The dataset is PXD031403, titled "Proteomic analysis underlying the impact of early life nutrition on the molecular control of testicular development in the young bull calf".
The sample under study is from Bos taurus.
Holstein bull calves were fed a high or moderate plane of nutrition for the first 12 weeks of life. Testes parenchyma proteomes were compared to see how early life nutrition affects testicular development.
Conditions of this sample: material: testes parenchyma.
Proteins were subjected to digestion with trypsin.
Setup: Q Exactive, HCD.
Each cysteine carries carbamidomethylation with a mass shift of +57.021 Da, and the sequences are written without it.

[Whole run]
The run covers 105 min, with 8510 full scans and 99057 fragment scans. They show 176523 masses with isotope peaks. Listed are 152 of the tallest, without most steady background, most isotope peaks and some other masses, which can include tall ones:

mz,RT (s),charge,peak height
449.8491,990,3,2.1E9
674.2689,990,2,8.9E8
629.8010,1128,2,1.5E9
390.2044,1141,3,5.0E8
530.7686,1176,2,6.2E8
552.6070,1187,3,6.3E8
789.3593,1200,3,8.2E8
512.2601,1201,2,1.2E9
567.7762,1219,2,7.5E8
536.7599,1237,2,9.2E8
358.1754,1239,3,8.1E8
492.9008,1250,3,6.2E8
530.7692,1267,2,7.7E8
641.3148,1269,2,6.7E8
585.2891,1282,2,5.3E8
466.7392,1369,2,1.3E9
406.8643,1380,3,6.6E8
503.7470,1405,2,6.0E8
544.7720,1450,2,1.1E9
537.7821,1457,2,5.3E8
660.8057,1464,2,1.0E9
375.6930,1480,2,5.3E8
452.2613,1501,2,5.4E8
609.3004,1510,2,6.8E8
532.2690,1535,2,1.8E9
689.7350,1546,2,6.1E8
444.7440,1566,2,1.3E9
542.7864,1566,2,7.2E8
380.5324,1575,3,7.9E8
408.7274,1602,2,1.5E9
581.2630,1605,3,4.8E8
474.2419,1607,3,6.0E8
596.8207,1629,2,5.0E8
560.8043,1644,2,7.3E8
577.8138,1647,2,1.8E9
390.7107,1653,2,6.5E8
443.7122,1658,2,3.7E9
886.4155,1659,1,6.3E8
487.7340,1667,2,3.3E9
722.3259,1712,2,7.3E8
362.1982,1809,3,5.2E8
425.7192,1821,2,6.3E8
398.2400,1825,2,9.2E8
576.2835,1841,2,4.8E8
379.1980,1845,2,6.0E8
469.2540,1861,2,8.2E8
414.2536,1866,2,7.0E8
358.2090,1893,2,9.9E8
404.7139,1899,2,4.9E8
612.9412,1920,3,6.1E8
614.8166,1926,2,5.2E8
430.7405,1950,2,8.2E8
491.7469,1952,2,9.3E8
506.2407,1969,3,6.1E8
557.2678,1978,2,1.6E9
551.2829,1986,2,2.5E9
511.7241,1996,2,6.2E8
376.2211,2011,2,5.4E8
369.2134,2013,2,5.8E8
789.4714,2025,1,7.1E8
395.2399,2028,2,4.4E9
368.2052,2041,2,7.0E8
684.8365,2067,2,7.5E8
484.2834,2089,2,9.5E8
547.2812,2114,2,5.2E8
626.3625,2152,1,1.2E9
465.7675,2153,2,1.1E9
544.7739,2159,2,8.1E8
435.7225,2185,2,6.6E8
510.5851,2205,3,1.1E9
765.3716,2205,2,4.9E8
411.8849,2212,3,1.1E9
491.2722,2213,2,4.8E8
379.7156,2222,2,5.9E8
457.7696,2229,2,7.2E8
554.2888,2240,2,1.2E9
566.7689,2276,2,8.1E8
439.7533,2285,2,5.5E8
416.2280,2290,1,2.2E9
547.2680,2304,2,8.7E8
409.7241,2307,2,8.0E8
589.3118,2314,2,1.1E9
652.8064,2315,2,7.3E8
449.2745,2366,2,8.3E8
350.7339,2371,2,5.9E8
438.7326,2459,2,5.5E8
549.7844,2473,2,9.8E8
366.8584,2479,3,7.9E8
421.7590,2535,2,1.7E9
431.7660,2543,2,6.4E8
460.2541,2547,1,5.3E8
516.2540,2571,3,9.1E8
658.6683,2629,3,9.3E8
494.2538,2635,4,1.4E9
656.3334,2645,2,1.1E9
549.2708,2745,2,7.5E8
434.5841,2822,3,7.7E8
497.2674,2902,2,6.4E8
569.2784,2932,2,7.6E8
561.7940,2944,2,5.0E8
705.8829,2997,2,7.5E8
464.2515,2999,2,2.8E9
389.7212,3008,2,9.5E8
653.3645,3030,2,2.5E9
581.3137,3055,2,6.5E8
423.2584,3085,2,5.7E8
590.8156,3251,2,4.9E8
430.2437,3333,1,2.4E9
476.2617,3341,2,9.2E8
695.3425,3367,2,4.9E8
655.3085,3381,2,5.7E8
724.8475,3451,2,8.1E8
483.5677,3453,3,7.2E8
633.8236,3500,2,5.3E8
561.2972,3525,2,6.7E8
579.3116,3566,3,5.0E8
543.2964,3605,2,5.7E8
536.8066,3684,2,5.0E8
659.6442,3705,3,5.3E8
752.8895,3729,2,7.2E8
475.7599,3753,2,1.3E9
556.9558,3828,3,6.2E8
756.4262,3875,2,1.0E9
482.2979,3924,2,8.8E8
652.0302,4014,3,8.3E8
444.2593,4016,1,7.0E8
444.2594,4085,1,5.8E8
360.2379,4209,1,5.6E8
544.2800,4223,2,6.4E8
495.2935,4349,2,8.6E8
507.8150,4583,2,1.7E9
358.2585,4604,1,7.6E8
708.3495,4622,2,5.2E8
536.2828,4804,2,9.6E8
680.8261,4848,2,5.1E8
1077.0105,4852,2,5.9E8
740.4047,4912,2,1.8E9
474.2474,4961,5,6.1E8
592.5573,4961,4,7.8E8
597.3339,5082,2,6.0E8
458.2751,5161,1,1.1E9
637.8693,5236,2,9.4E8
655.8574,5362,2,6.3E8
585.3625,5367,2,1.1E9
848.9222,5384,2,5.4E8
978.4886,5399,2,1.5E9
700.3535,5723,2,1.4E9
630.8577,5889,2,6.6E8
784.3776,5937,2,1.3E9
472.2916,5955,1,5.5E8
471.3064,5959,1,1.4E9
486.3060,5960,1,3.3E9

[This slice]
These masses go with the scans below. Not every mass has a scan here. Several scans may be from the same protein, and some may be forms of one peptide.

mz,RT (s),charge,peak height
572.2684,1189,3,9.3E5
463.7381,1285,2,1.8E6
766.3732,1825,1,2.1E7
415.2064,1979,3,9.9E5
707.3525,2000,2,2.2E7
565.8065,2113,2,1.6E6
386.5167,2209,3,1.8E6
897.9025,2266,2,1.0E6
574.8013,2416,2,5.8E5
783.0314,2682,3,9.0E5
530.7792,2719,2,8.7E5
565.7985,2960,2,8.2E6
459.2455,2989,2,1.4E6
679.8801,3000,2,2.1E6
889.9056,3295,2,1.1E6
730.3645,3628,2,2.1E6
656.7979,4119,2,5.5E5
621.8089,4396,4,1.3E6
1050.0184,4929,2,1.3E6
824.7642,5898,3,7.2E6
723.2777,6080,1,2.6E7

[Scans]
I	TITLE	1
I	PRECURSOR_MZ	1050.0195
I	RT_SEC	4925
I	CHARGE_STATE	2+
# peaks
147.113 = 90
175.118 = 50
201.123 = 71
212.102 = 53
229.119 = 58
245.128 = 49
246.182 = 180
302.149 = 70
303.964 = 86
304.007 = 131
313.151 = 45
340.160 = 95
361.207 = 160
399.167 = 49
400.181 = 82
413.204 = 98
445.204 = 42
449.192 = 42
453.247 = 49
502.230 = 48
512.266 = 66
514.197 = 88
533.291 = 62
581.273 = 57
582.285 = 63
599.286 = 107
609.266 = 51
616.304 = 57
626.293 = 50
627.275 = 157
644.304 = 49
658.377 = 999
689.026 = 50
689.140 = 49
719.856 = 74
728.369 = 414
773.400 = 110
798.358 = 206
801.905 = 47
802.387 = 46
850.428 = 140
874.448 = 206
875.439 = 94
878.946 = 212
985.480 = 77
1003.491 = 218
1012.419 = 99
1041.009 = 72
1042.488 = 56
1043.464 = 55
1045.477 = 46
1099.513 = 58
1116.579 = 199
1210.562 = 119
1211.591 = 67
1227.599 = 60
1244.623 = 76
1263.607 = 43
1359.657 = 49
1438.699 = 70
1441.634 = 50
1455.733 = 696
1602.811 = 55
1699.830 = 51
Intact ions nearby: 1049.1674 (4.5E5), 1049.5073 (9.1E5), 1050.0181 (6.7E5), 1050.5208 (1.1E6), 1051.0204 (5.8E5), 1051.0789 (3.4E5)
Top candidate: DLNGPFPNQLETDPSLDVK 0.99
From: Serine/arginine repetitive matrix 2 (SRRM2, A0A3Q1M0D6)
Peak annotations:
| m/z | ion |
|---|---|
| 147.113 | y1+ |
| 246.182 | y2+ |
| 361.207 | y3+ |
| 658.377 | y6+ |
| 773.400 | y7+ |
| 874.448 | y8+ |
| 1003.491 | y9+ |
| 1116.579 | y10+ |
| 1244.623 | y11+ |
| 1455.733 | y13+ |
| 728.369 | y13++ |
| 1602.811 | y14+ |
| 801.905 | y14++ |
| 1699.830 | y15+ |
| 850.428 | y15++ |
| 878.946 | y16++ |
| 229.119 | b2+ |
| 400.181 | b4+ |
| 644.304 | b6+ |
| 1441.634 | b13+ |
| 985.480 | y9-H2O+ |
| 1227.599 | y11-NH3+ |
| 1438.699 | y13-NH3+ |
| 719.856 | y13-NH3++ |
| 626.293 | b6-H2O+ |
| 627.275 | b6-NH3+ |
| 201.123 | a2+ |
| 1041.009 | prec-H2O++ |
| 212.102 | int PN |
| 245.128 | int PF |
| 302.149 | int GPF |
| 340.160 | int PNQ |
| 413.204 | int DPSL |
| 453.247 | int PNQL |
| 582.285 | int PNQLE |

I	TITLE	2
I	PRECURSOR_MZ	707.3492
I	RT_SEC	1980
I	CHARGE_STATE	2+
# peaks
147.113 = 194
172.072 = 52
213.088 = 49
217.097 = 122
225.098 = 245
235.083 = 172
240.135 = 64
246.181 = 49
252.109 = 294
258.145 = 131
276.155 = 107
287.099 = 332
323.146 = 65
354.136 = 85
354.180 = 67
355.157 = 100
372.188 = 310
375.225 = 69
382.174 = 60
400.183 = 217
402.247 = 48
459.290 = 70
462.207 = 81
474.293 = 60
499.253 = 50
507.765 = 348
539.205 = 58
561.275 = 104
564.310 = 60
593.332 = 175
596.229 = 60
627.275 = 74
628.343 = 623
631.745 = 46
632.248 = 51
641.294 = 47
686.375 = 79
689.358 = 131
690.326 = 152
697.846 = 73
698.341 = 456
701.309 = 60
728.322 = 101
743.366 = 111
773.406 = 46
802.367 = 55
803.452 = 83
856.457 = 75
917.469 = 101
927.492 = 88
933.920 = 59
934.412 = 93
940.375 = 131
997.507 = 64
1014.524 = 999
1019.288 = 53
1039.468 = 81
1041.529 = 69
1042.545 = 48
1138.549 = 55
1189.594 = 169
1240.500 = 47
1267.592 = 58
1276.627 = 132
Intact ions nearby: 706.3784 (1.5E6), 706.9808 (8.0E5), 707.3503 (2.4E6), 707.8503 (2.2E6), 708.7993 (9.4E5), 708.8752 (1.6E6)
Top candidate: HSSSELSPDVVEK 0.99
From: Serine/arginine repetitive matrix 2 (SRRM2, A0A3Q1M0D6)
Peak annotations:
| m/z | ion |
|---|---|
| 147.113 | y1+ |
| 276.155 | y2+ |
| 375.225 | y3+ |
| 474.293 | y4+ |
| 686.375 | y6+ |
| 773.406 | y7+ |
| 1189.594 | y11+ |
| 1276.627 | y12+ |
| 225.098 | b2+ |
| 641.294 | b6+ |
| 728.322 | b7+ |
| 1039.468 | b10+ |
| 1138.549 | b11+ |
| 1267.592 | b12+ |
| 258.145 | y2-H2O+ |
| 698.341 | prec-H2O++ |
Looks chimeric with: GGGDLPNSQEALQK, charge 2, m/z 707.35; its peaks: b3+ 172.072, b4+ 287.099, b5+ 400.183, y4+ 459.290, y8+ 917.469, y9+ 1014.524

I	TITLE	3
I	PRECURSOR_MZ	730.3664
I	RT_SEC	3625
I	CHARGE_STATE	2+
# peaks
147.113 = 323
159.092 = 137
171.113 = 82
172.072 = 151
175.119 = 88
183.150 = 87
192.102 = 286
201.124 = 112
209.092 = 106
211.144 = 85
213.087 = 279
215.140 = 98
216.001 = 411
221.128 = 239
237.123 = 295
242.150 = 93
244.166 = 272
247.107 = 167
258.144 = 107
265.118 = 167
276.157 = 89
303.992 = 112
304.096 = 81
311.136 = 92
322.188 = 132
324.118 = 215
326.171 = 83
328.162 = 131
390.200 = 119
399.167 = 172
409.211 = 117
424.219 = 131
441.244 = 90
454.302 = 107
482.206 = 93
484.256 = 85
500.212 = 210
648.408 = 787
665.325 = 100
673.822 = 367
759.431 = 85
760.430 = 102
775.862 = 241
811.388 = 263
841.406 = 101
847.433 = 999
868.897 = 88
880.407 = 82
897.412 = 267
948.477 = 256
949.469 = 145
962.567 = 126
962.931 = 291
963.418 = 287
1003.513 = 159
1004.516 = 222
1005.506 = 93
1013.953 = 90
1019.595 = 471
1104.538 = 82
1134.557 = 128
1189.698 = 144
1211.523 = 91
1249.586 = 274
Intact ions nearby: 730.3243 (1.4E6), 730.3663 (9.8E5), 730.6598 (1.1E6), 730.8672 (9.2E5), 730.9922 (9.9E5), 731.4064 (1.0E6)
Top candidate: IPDWTPQTYNPK 0.99
From: N-sulfoglucosamine sulfohydrolase (SGSH, E1BFX4)
Peak annotations:
| m/z | ion |
|---|---|
| 147.113 | y1+ |
| 244.166 | y2+ |
| 847.433 | y7+ |
| 424.219 | y7++ |
| 948.477 | y8+ |
| 1134.557 | y9+ |
| 1249.586 | y10+ |
| 673.822 | y11++ |
| 211.144 | b2+ |
| 326.171 | b3+ |
| 183.150 | a2+ |
| 399.167 | int PDW |
| 500.212 | int PDWT |
| 159.092 | imm. W |
Looks chimeric with: GNVGIGGSAVPPPPIK, charge 2, m/z 730.42; its peaks: b2+ 172.072, b4+ 328.162, b5+ 441.244, y4+ 454.302, y6+ 648.408, y10+ 962.567, y11+ 1019.595, y13+ 1189.698

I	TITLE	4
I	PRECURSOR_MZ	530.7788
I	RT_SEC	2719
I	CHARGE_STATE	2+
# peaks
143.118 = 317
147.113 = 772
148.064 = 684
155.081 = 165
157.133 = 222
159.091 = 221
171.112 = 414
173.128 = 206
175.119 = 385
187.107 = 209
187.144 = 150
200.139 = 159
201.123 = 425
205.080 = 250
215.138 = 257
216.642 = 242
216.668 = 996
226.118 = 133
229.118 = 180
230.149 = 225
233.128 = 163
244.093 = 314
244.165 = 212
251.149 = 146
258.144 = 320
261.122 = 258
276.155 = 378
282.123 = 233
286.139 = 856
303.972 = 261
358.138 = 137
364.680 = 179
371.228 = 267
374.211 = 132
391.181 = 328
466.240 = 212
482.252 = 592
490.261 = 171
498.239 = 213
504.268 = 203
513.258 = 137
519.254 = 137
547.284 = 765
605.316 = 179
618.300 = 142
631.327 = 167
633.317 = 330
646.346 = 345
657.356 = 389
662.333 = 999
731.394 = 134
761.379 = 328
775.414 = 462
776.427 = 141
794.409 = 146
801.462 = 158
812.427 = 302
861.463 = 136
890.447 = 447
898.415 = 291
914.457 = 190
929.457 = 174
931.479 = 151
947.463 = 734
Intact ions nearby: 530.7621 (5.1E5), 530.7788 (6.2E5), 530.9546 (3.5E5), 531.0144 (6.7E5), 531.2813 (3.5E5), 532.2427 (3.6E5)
Top candidate: LGDLGTIDEK 0.99
From: Structural maintenance of chromosomes protein (SMC4, E1BMZ9)
Peak annotations:
| m/z | ion |
|---|---|
| 147.113 | y1+ |
| 276.155 | y2+ |
| 391.181 | y3+ |
| 504.268 | y4+ |
| 605.316 | y5+ |
| 662.333 | y6+ |
| 775.414 | y7+ |
| 890.447 | y8+ |
| 947.463 | y9+ |
| 171.112 | b2+ |
| 286.139 | b3+ |
| 914.457 | b9+ |
| 929.457 | y9-H2O+ |
| 143.118 | a2+ |
| 258.144 | a3+ |

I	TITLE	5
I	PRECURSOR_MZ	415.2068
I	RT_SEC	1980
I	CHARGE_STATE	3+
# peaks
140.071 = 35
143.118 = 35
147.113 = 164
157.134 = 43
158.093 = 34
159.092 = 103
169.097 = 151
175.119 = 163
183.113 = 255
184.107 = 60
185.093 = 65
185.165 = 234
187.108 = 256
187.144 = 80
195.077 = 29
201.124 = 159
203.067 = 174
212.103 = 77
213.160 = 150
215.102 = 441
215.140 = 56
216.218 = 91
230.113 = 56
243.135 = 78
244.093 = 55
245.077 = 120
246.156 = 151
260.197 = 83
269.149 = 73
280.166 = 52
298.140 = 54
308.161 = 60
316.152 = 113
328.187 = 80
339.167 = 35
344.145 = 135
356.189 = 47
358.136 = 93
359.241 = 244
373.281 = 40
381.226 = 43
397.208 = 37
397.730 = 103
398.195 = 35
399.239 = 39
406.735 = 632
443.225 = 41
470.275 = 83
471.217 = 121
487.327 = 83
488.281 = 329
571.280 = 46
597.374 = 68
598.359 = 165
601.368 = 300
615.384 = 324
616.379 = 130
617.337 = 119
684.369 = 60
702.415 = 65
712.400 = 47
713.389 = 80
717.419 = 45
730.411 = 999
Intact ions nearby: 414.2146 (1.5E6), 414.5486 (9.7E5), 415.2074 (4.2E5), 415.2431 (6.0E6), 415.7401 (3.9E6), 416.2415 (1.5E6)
Top candidate: GSWTQLSHAEK 0.70
From: Cytochrome c oxidase subunit 4 (COX4I2, E1B8K7), if the peptide is right
Peak annotations:
| m/z | ion |
|---|---|
| 147.113 | y1+ |
| 571.280 | y5+ |
| 684.369 | y6+ |
| 159.092 | imm. W |

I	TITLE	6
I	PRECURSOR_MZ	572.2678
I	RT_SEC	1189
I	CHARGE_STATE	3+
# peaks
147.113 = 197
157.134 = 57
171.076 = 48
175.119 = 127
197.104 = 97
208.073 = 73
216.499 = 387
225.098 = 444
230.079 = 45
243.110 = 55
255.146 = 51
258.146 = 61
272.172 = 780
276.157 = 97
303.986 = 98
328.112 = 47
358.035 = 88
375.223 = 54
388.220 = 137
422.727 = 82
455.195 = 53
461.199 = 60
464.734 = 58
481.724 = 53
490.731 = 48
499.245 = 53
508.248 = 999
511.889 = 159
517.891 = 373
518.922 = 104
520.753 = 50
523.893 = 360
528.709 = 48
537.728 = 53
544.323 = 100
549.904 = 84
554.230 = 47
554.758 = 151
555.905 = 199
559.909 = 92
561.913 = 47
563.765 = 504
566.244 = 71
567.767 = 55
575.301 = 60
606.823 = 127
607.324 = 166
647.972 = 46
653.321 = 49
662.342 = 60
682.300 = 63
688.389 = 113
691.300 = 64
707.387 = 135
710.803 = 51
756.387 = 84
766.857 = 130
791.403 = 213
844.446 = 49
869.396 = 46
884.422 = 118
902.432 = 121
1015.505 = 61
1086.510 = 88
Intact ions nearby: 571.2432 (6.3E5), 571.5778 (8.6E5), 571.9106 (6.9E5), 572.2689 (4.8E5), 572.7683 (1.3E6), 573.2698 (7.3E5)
Top candidate: no peptide assigned

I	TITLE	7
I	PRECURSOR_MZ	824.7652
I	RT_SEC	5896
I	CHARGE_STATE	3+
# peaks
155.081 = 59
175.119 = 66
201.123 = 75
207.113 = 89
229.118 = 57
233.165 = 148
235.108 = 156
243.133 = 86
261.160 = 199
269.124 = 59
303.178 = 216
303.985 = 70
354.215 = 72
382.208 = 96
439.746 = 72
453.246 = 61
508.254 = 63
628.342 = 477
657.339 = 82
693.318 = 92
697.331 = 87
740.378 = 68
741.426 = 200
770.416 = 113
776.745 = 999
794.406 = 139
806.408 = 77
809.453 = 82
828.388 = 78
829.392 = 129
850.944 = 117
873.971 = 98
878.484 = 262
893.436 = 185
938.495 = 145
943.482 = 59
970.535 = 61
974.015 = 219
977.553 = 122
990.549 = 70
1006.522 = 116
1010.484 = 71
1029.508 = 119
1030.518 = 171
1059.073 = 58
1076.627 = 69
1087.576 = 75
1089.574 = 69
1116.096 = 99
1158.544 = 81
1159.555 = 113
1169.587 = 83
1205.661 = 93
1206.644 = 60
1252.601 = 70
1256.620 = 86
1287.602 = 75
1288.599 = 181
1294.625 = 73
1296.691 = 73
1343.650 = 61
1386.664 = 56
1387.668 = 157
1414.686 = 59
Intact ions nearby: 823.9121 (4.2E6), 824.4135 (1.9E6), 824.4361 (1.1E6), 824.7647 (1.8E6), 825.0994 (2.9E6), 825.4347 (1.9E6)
Top candidate: GSPGGGLAEEGELIEVVHLPLDGAR 0.99
From: Uridine diphosphate glucose pyrophosphatase NUDT14 (NUDT14, Q05B60)
Peak annotations:
| m/z | ion |
|---|---|
| 175.119 | y1+ |
| 303.178 | y3+ |
| 628.342 | y6+ |
| 741.426 | y7+ |
| 878.484 | y8+ |
| 439.746 | y8++ |
| 977.553 | y9+ |
| 1076.627 | y10+ |
| 1205.661 | y11+ |
| 809.453 | y15++ |
| 873.971 | y16++ |
| 938.495 | y17++ |
| 974.015 | y18++ |
| 1059.073 | y20++ |
| 1087.576 | y21++ |
| 1116.096 | y22++ |
| 776.745 | y23+++ |
| 508.254 | b7-H2O+ |
| 269.124 | int PGGG |
| 382.208 | int PGGGL |
| 453.246 | int PGGGLA |

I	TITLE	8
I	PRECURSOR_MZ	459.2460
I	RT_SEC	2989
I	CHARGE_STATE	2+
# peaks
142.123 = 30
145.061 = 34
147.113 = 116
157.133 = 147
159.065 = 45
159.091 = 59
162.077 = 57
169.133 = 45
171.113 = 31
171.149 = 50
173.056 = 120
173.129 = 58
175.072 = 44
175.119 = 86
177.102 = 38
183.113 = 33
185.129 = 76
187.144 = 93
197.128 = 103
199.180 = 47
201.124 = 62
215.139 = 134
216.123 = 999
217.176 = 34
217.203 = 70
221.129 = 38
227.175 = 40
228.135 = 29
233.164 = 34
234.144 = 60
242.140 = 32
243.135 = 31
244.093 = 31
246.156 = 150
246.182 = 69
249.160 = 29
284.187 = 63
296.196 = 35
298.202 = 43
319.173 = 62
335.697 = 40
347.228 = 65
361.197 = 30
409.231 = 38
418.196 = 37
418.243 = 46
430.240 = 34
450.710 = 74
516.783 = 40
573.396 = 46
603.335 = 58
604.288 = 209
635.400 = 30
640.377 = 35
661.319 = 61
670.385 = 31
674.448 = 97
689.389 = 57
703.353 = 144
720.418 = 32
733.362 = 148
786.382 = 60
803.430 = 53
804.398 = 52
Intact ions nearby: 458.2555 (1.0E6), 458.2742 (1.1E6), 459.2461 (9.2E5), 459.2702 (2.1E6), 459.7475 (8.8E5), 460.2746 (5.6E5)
Top candidate: LTVWGDAR 0.99
From: Ral transcription factor IIIC subunit 1 (GTF3C1, E1BNY8)
Peak annotations:
| m/z | ion |
|---|---|
| 175.119 | y1+ |
| 246.156 | y2+ |
| 604.288 | y5+ |
| 703.353 | y6+ |
| 804.398 | y7+ |
| 215.139 | b2+ |
| 786.382 | y7-H2O+ |
| 197.128 | b2-H2O+ |
| 296.196 | b3-H2O+ |
| 187.144 | a2+ |
| 244.093 | int GDA |
| 159.091 | imm. W |

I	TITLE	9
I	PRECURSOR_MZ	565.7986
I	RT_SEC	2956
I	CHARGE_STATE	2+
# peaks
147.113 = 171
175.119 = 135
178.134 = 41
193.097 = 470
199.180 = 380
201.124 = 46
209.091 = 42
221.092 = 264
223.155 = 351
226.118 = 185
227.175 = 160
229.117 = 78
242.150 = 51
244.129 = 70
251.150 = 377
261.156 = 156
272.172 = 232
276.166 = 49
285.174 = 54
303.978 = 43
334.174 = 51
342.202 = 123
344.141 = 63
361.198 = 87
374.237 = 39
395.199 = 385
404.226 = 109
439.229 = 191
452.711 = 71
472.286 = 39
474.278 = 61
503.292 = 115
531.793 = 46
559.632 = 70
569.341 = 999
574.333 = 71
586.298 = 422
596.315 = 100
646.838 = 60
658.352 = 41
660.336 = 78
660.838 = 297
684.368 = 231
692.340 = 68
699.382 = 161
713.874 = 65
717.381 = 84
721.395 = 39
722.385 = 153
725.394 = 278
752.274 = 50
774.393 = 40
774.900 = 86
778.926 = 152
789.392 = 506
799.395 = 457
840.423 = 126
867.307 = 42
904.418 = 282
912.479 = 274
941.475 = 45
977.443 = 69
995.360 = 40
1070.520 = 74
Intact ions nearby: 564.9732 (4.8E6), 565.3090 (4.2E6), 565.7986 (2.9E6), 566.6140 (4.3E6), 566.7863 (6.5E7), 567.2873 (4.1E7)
Top candidate: LLDPQEM[+15.9949]LR 0.95
From: NADPH:adrenodoxin oxidoreductase, mitochondrial (FDXR, P08165)
Peak annotations:
| m/z | ion |
|---|---|
| 175.119 | y1+ |
| 692.340 | y5+ |
| 789.392 | y6+ |
| 395.199 | y6++ |
| 904.418 | y7+ |
| 452.711 | y7++ |
| 227.175 | b2+ |
| 342.202 | b3+ |
| 725.394 | y6-CH4SO+ |
| 840.423 | y7-CH4SO+ |
| 199.180 | a2+ |
Looks chimeric with: GYLDDPTVPR, charge 2, m/z 566.79; its peaks: b2+ 221.092, y2+ 272.172, b3+ 334.174, y4+ 472.286, y5+ 569.341, y6+ 684.368, y7+ 799.395, y8+ 912.479

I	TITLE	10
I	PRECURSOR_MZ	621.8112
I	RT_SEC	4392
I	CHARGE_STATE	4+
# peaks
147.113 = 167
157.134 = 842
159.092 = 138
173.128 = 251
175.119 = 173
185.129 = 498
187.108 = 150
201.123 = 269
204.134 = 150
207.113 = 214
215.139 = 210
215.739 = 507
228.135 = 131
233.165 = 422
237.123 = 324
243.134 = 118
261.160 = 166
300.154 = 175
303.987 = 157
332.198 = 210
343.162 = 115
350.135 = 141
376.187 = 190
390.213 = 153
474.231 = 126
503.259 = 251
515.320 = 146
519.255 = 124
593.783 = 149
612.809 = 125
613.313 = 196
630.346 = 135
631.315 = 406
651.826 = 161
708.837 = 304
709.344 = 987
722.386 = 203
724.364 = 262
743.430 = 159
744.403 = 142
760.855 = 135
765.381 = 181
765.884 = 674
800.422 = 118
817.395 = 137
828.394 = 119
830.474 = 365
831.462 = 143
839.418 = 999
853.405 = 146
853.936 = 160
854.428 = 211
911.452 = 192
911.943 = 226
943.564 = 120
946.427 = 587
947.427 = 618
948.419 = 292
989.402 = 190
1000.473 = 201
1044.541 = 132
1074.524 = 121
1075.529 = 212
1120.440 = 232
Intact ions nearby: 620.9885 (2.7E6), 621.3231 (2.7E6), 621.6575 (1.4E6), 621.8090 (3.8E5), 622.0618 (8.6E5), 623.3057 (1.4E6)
Top candidate: FSDLSLN[+0.9840]GPQDHSHLLYSTVPR 0.35
From: Catenin delta 1 (CTNND1, A0ABI0NUK1), if the peptide is right
Peak annotations:
| m/z | ion |
|---|---|
| 175.119 | y1+ |
| 722.386 | y6+ |
| 853.936 | y15++ |
| 911.452 | y16++ |
| 350.135 | b3+ |
| 228.135 | y4-NH3++ |
| 207.113 | a2+ |

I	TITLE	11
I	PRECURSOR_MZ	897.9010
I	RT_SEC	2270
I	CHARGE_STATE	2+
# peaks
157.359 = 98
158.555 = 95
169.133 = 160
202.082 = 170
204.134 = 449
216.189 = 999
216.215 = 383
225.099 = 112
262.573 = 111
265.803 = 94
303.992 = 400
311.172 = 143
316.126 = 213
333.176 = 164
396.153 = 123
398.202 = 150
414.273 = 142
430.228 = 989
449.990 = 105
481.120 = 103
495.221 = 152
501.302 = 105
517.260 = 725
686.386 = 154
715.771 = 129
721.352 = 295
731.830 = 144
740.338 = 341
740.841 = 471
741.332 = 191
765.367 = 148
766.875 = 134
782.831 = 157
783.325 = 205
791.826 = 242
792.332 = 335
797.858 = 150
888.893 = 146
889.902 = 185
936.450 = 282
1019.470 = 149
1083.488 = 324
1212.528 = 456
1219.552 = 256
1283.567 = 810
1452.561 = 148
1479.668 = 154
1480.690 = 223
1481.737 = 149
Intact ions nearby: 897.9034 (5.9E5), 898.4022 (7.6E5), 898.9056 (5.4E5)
Top candidate: NSGGPVAEM[+15.9949]NTGFSPEGK 0.99
From: Serine/arginine repetitive matrix 2 (SRRM2, A0A3Q1M0D6)
Peak annotations:
| m/z | ion |
|---|---|
| 204.134 | y2+ |
| 333.176 | y3+ |
| 430.228 | y4+ |
| 517.260 | y5+ |
| 721.352 | y7+ |
| 936.450 | y9+ |
| 1083.488 | y10+ |
| 1212.528 | y11+ |
| 1283.567 | y12+ |
| 1479.668 | y14+ |
| 740.338 | y14++ |
| 202.082 | b2+ |
| 316.126 | b4+ |
| 1219.552 | y12-CH4SO+ |
| 731.830 | y14-NH3++ |
| 396.153 | b5-NH3+ |
| 495.221 | b6-NH3+ |
| 888.893 | prec-H2O++ |
| 311.172 | int GGPV |
| 740.841 | y14++ iso1 |

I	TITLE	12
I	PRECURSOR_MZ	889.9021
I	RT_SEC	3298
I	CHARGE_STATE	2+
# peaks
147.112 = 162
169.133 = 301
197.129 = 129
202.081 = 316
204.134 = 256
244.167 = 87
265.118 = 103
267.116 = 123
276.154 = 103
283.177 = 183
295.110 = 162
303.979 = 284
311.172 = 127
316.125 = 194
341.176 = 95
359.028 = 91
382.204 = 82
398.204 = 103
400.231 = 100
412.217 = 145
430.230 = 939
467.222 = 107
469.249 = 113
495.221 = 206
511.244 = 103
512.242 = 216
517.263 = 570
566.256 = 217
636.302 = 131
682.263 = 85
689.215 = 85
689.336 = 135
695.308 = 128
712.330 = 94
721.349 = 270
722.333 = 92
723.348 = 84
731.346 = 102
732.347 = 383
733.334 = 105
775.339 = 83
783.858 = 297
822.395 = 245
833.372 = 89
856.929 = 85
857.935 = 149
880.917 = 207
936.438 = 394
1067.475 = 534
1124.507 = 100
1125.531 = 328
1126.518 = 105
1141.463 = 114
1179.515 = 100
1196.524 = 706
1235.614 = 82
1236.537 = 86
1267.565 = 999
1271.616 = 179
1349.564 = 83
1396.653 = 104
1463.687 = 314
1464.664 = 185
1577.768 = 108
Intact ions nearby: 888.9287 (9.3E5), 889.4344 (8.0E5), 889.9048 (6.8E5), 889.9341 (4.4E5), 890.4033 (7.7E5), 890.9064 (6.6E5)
Relative to scan 11, the neutral mass is about 16.00 Da lighter. The peaks in common include scan 11's b2+, b4+, y2+, y4+, y5+, y7+ and y9+. Moved by the same mass, divided by the ion's charge: scan 11's y10+ to 1067.475, y11+ to 1196.524, y12+ to 1267.565, y14+ to 1463.687, y14++ to 732.347.
Top candidate: NSGGPVAEMNTGFSPEGK 0.99
From: Serine/arginine repetitive matrix 2 (SRRM2, A0A3Q1M0D6)
Peak annotations:
| m/z | ion |
|---|---|
| 147.112 | y1+ |
| 204.134 | y2+ |
| 430.230 | y4+ |
| 517.263 | y5+ |
| 721.349 | y7+ |
| 822.395 | y8+ |
| 936.438 | y9+ |
| 1067.475 | y10+ |
| 1196.524 | y11+ |
| 1267.565 | y12+ |
| 1463.687 | y14+ |
| 732.347 | y14++ |
| 202.081 | b2+ |
| 316.125 | b4+ |
| 512.242 | b6+ |
| 712.330 | b8+ |
| 1349.564 | b14+ |
| 412.217 | y4-H2O+ |
| 1179.515 | y11-NH3+ |
| 723.348 | y14-H2O++ |
| 495.221 | b6-NH3+ |
| 566.256 | b7-NH3+ |
| 695.308 | b8-NH3+ |
| 169.133 | int PV-CO |
| 197.129 | int PV |
| 311.172 | int GGPV |

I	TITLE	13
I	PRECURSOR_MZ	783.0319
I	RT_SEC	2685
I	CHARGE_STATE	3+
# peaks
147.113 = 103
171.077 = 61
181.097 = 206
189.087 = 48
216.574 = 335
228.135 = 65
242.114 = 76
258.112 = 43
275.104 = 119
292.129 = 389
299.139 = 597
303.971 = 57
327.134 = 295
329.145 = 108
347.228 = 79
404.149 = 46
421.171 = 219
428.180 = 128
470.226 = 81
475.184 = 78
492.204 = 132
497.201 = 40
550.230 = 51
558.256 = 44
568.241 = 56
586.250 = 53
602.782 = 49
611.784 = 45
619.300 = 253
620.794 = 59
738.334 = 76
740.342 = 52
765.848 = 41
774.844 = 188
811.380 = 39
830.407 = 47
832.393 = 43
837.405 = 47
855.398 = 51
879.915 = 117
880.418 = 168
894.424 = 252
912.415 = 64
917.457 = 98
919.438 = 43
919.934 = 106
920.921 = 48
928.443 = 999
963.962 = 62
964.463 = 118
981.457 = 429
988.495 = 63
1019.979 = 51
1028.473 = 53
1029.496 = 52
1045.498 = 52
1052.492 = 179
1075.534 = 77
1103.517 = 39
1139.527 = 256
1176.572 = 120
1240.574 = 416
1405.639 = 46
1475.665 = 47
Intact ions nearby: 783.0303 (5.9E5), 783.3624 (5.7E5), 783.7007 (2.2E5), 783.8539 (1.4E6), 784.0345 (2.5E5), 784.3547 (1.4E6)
Top candidate: YQEAPPSVANSTGPHAASCFGAK 0.90
From: Catenin delta 1 (CTNND1, A0ABI0NUK1)
Peak annotations:
| m/z | ion |
|---|---|
| 147.113 | y1+ |
| 740.342 | y7+ |
| 811.380 | y8+ |
| 1045.498 | y10+ |
| 1475.665 | y15+ |
| 738.334 | y15++ |
| 879.915 | y18++ |
| 928.443 | y19++ |
| 963.962 | y20++ |
| 1028.473 | y21++ |
| 292.129 | b2+ |
| 421.171 | b3+ |
| 492.204 | b4+ |
| 919.438 | y19-H2O++ |
| 919.934 | y19-NH3++ |
| 1019.979 | y21-NH3++ |
| 275.104 | b2-NH3+ |
| 404.149 | b3-NH3+ |
| 475.184 | b4-NH3+ |
| 855.398 | b8-NH3+ |
| 329.145 | int QEA |
| 880.418 | y18++ iso1 |
| 964.463 | y20++ iso1 |
Looks chimeric with: YYTSASGDEM[+15.9949]VSLK, charge 2, m/z 783.85; its peaks: b2+ 327.134, y3+ 347.228, b3+ 428.180, b5+ 586.250, y7+ 837.405, y8+ 894.424, y9+ 981.457, y10+ 1052.492, y11+ 1139.527, y12+ 1240.574

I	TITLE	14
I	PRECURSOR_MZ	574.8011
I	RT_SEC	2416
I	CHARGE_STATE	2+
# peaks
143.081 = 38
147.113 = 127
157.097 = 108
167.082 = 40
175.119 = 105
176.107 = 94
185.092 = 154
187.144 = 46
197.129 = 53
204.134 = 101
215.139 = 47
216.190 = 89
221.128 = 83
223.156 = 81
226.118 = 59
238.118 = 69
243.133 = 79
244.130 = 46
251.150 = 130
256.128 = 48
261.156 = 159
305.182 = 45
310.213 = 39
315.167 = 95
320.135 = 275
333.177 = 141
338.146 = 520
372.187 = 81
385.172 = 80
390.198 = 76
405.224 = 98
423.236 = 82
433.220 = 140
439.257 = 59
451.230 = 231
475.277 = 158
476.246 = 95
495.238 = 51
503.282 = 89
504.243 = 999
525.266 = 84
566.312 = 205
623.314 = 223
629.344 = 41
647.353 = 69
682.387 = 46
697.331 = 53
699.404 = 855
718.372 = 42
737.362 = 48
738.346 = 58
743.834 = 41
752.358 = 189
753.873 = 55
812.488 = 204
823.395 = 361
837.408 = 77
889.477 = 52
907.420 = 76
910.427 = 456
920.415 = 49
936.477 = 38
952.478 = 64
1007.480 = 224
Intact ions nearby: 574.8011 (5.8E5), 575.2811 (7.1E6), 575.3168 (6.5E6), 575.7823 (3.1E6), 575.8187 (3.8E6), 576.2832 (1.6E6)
Top candidate: VPSESPITYR 0.45
From: Nuclear receptor corepressor 2 (NCOR2, A0A3Q1MY21), if the peptide is right
Peak annotations:
| m/z | ion |
|---|---|
| 175.119 | y1+ |
| 433.220 | y7++ |
| 952.478 | y8+ |
| 525.266 | y9++ |
| 197.129 | b2+ |
Looks chimeric with: AAPSAEFSVDR, charge 2, m/z 575.28; its peaks: b2+ 143.081, y4+ 476.246, y5+ 623.314, y6+ 752.358, y7+ 823.395, y8+ 910.427, y9+ 1007.480

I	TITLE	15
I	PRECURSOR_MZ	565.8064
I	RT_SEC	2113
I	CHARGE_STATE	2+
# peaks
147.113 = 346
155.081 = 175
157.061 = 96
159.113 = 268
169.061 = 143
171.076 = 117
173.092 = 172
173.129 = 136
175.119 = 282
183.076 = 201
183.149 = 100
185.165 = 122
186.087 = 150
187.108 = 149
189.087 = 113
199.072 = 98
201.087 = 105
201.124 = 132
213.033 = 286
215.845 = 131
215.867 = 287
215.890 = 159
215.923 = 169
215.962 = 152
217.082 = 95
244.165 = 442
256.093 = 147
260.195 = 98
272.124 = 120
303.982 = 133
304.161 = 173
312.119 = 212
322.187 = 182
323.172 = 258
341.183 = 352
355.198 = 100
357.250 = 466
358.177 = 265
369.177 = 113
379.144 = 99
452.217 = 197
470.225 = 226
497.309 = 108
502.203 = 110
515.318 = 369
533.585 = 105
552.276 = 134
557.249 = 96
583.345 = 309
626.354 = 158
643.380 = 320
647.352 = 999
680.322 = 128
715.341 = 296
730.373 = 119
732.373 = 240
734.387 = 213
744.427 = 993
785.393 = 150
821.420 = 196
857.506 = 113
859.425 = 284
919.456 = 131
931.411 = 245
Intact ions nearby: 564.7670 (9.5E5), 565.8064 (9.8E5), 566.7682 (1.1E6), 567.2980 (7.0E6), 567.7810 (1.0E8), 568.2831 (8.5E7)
Top candidate: EGSITQGTPLK 0.99
From: Nuclear receptor corepressor 2 (NCOR2, A0A3Q1MY21)
Peak annotations:
| m/z | ion |
|---|---|
| 147.113 | y1+ |
| 260.195 | y2+ |
| 357.250 | y3+ |
| 515.318 | y5+ |
| 643.380 | y6+ |
| 322.187 | y6++ |
| 744.427 | y7+ |
| 857.506 | y8+ |
| 497.309 | y5-H2O+ |
| 626.354 | y6-NH3+ |
| 169.061 | b2-H2O+ |
| 256.093 | b3-H2O+ |
| 369.177 | b4-H2O+ |
| 470.225 | b5-H2O+ |

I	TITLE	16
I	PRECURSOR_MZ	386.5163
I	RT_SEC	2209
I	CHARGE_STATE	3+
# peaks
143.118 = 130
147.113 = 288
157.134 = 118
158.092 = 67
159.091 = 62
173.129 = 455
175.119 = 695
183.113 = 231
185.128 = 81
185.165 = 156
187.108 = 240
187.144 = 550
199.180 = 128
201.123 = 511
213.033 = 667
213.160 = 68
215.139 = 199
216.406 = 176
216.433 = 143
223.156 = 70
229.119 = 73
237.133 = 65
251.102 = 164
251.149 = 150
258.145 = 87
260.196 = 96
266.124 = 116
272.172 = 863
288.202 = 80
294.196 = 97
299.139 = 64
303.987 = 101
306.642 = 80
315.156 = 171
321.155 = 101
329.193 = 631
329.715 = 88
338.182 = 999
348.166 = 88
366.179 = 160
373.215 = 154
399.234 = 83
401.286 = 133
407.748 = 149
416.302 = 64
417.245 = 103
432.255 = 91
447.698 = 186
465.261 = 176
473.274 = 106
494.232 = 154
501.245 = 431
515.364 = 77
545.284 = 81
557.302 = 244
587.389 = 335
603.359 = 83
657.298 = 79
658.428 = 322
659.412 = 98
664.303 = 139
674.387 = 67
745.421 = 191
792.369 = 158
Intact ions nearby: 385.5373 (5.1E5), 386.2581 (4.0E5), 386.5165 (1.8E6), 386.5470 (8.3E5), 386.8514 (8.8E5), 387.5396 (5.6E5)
Top candidate: DLHQYYYR 0.99
From: N-sulfoglucosamine sulfohydrolase (SGSH, E1BFX4)
Peak annotations:
| m/z | ion |
|---|---|
| 175.119 | y1+ |
| 338.182 | y2+ |
| 501.245 | y3+ |
| 664.303 | y4+ |
| 792.369 | y5+ |
| 229.119 | b2+ |
| 366.179 | b3+ |
| 494.232 | b4+ |
| 657.298 | b5+ |
| 158.092 | y1-NH3+ |
| 321.155 | y2-NH3+ |
| 348.166 | b3-H2O+ |
| 201.123 | a2+ |

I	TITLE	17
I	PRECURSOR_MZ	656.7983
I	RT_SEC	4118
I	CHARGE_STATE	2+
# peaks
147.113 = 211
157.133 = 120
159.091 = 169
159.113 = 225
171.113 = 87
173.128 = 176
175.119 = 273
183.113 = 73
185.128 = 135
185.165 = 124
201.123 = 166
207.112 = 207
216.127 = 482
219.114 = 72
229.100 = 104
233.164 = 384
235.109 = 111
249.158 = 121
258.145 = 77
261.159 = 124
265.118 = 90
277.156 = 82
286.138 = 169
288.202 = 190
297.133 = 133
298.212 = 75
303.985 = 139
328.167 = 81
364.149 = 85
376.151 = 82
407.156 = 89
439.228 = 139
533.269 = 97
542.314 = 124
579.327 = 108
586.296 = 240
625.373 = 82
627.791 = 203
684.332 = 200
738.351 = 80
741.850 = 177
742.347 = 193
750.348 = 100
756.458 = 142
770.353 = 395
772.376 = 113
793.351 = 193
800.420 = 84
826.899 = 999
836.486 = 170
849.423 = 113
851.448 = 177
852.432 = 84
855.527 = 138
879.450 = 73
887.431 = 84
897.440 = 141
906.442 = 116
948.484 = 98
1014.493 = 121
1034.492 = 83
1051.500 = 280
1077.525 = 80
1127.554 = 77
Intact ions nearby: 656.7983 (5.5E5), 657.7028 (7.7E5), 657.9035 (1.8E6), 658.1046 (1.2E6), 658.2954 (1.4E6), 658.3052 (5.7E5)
Top candidate: YDQLMEAWEK 0.90
From: Nuclear receptor corepressor 2 (NCOR2, A0A3Q1MY21)
Peak annotations:
| m/z | ion |
|---|---|
| 147.113 | y1+ |
| 533.269 | y4+ |
| 793.351 | y6+ |
| 906.442 | y7+ |
| 1034.492 | y8+ |
| 407.156 | b3+ |
| 258.145 | y2-H2O+ |
| 159.091 | imm. W |

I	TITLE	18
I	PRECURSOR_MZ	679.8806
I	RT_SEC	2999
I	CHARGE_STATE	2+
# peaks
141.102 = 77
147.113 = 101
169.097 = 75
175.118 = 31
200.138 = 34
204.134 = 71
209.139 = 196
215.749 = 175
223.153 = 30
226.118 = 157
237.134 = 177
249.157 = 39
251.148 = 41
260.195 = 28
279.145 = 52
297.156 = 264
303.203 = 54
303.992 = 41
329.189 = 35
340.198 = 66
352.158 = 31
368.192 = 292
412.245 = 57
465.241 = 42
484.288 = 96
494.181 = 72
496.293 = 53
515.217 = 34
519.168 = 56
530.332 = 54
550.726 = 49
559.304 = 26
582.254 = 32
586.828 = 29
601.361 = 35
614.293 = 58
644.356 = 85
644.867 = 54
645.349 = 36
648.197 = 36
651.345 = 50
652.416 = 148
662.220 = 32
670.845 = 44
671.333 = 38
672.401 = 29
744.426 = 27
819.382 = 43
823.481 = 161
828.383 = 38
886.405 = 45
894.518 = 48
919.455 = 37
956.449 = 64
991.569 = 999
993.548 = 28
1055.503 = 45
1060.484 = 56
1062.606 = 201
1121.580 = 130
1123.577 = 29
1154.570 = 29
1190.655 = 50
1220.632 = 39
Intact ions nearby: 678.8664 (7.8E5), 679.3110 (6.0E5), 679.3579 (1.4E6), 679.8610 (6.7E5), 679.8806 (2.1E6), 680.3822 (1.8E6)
Top candidate: APQAPAPANLVGPR 0.99
From: Serine/arginine repetitive matrix 2 (SRRM2, A0A3Q1M0D6)
Peak annotations:
| m/z | ion |
|---|---|
| 175.118 | y1+ |
| 329.189 | y3+ |
| 823.481 | y8+ |
| 412.245 | y8++ |
| 894.518 | y9+ |
| 991.569 | y10+ |
| 496.293 | y10++ |
| 1062.606 | y11+ |
| 1190.655 | y12+ |
| 644.356 | y13++ |
| 169.097 | b2+ |
| 297.156 | b3+ |
| 368.192 | b4+ |
| 465.241 | b5+ |
| 279.145 | b3-H2O+ |
| 141.102 | a2+ |
| 340.198 | a4+ |
| 226.118 | int PQ |
Looks chimeric with: HVDYVVDQVVGK, charge 2, m/z 679.36; its peaks: y1+ 147.113, y2+ 204.134, b2+ 237.134, y3+ 303.203, y5+ 530.332, b5+ 614.293, y7+ 744.426, b7+ 828.383, b8+ 956.449, y10+ 1121.580

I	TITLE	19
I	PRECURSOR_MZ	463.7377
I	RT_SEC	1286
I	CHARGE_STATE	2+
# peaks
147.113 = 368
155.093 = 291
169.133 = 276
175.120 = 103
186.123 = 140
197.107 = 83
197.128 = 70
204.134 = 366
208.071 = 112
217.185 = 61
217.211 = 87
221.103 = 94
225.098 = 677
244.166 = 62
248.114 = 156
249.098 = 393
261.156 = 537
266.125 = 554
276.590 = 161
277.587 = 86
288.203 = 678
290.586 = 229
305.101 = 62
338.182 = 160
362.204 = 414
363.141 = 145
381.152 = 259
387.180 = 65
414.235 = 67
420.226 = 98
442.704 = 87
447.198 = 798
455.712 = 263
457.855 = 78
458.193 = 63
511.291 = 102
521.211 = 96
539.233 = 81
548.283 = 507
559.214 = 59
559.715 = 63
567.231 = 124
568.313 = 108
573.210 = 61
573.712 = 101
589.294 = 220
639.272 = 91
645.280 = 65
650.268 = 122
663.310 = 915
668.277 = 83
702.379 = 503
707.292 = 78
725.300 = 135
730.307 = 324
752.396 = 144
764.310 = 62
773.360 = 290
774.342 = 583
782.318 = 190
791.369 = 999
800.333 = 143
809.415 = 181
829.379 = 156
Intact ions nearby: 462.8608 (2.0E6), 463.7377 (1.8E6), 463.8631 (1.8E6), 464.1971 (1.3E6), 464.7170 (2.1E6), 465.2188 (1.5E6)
Top candidate: SHLEGDLR 0.98
From: Nuclear receptor corepressor 2 (NCOR2, A0A3Q1MY21)
Peak annotations:
| m/z | ion |
|---|---|
| 175.120 | y1+ |
| 288.203 | y2+ |
| 589.294 | y5+ |
| 702.379 | y6+ |
| 420.226 | y7++ |
| 225.098 | b2+ |
| 338.182 | b3+ |
| 639.272 | b6+ |

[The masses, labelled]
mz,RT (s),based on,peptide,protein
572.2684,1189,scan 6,no label,-
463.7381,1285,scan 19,SHLEGDLR,NCOR2
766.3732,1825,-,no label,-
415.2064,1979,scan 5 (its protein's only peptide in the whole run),GSWTQLSHAEK (uncertain),"COX4I2, if the peptide is right (rests on one peptide)"
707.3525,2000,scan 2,HSSSELSPDVVEK,SRRM2
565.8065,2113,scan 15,EGSITQGTPLK,NCOR2
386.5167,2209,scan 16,DLHQYYYR,SGSH
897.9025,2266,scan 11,NSGGPVAEM[+15.9949]NTGFSPEGK,SRRM2
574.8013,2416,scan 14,VPSESPITYR (only a guess),"NCOR2, if the peptide is right"
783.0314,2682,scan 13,YQEAPPSVANSTGPHAASCFGAK,CTNND1
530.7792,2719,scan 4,LGDLGTIDEK,SMC4
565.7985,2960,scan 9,LLDPQEM[+15.9949]LR,FDXR
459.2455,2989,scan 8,LTVWGDAR,GTF3C1
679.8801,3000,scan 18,APQAPAPANLVGPR,SRRM2
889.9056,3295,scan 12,NSGGPVAEMNTGFSPEGK,SRRM2
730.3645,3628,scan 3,IPDWTPQTYNPK,SGSH
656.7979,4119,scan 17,YDQLMEAWEK,NCOR2
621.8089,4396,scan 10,FSDLSLN[+0.9840]GPQDHSHLLYSTVPR (only a guess),"CTNND1, if the peptide is right"
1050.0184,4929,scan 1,DLNGPFPNQLETDPSLDVK,SRRM2
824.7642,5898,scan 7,GSPGGGLAEEGELIEVVHLPLDGAR,NUDT14
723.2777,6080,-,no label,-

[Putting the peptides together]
- Scans 1, 2, 11, 12 and 18: 4 peptides of Serine/arginine repetitive matrix 2 (SRRM2, A0A3Q1M0D6). These scans cover residues 1319-1355, 1364-1376 and 2311-2324 of its 2741 residues.
- Scans 3 and 16: 2 peptides of N-sulfoglucosamine sulfohydrolase (SGSH, E1BFX4). These scans cover residues 215-226 and 434-441 of its 510 residues.
- Scans 15, 17 and 19: 3 peptides of Nuclear receptor corepressor 2 (NCOR2, A0A3Q1MY21). These scans cover residues 302-311, 1470-1480 and 2142-2149 of its 2578 residues. Scan 14 may belong here too.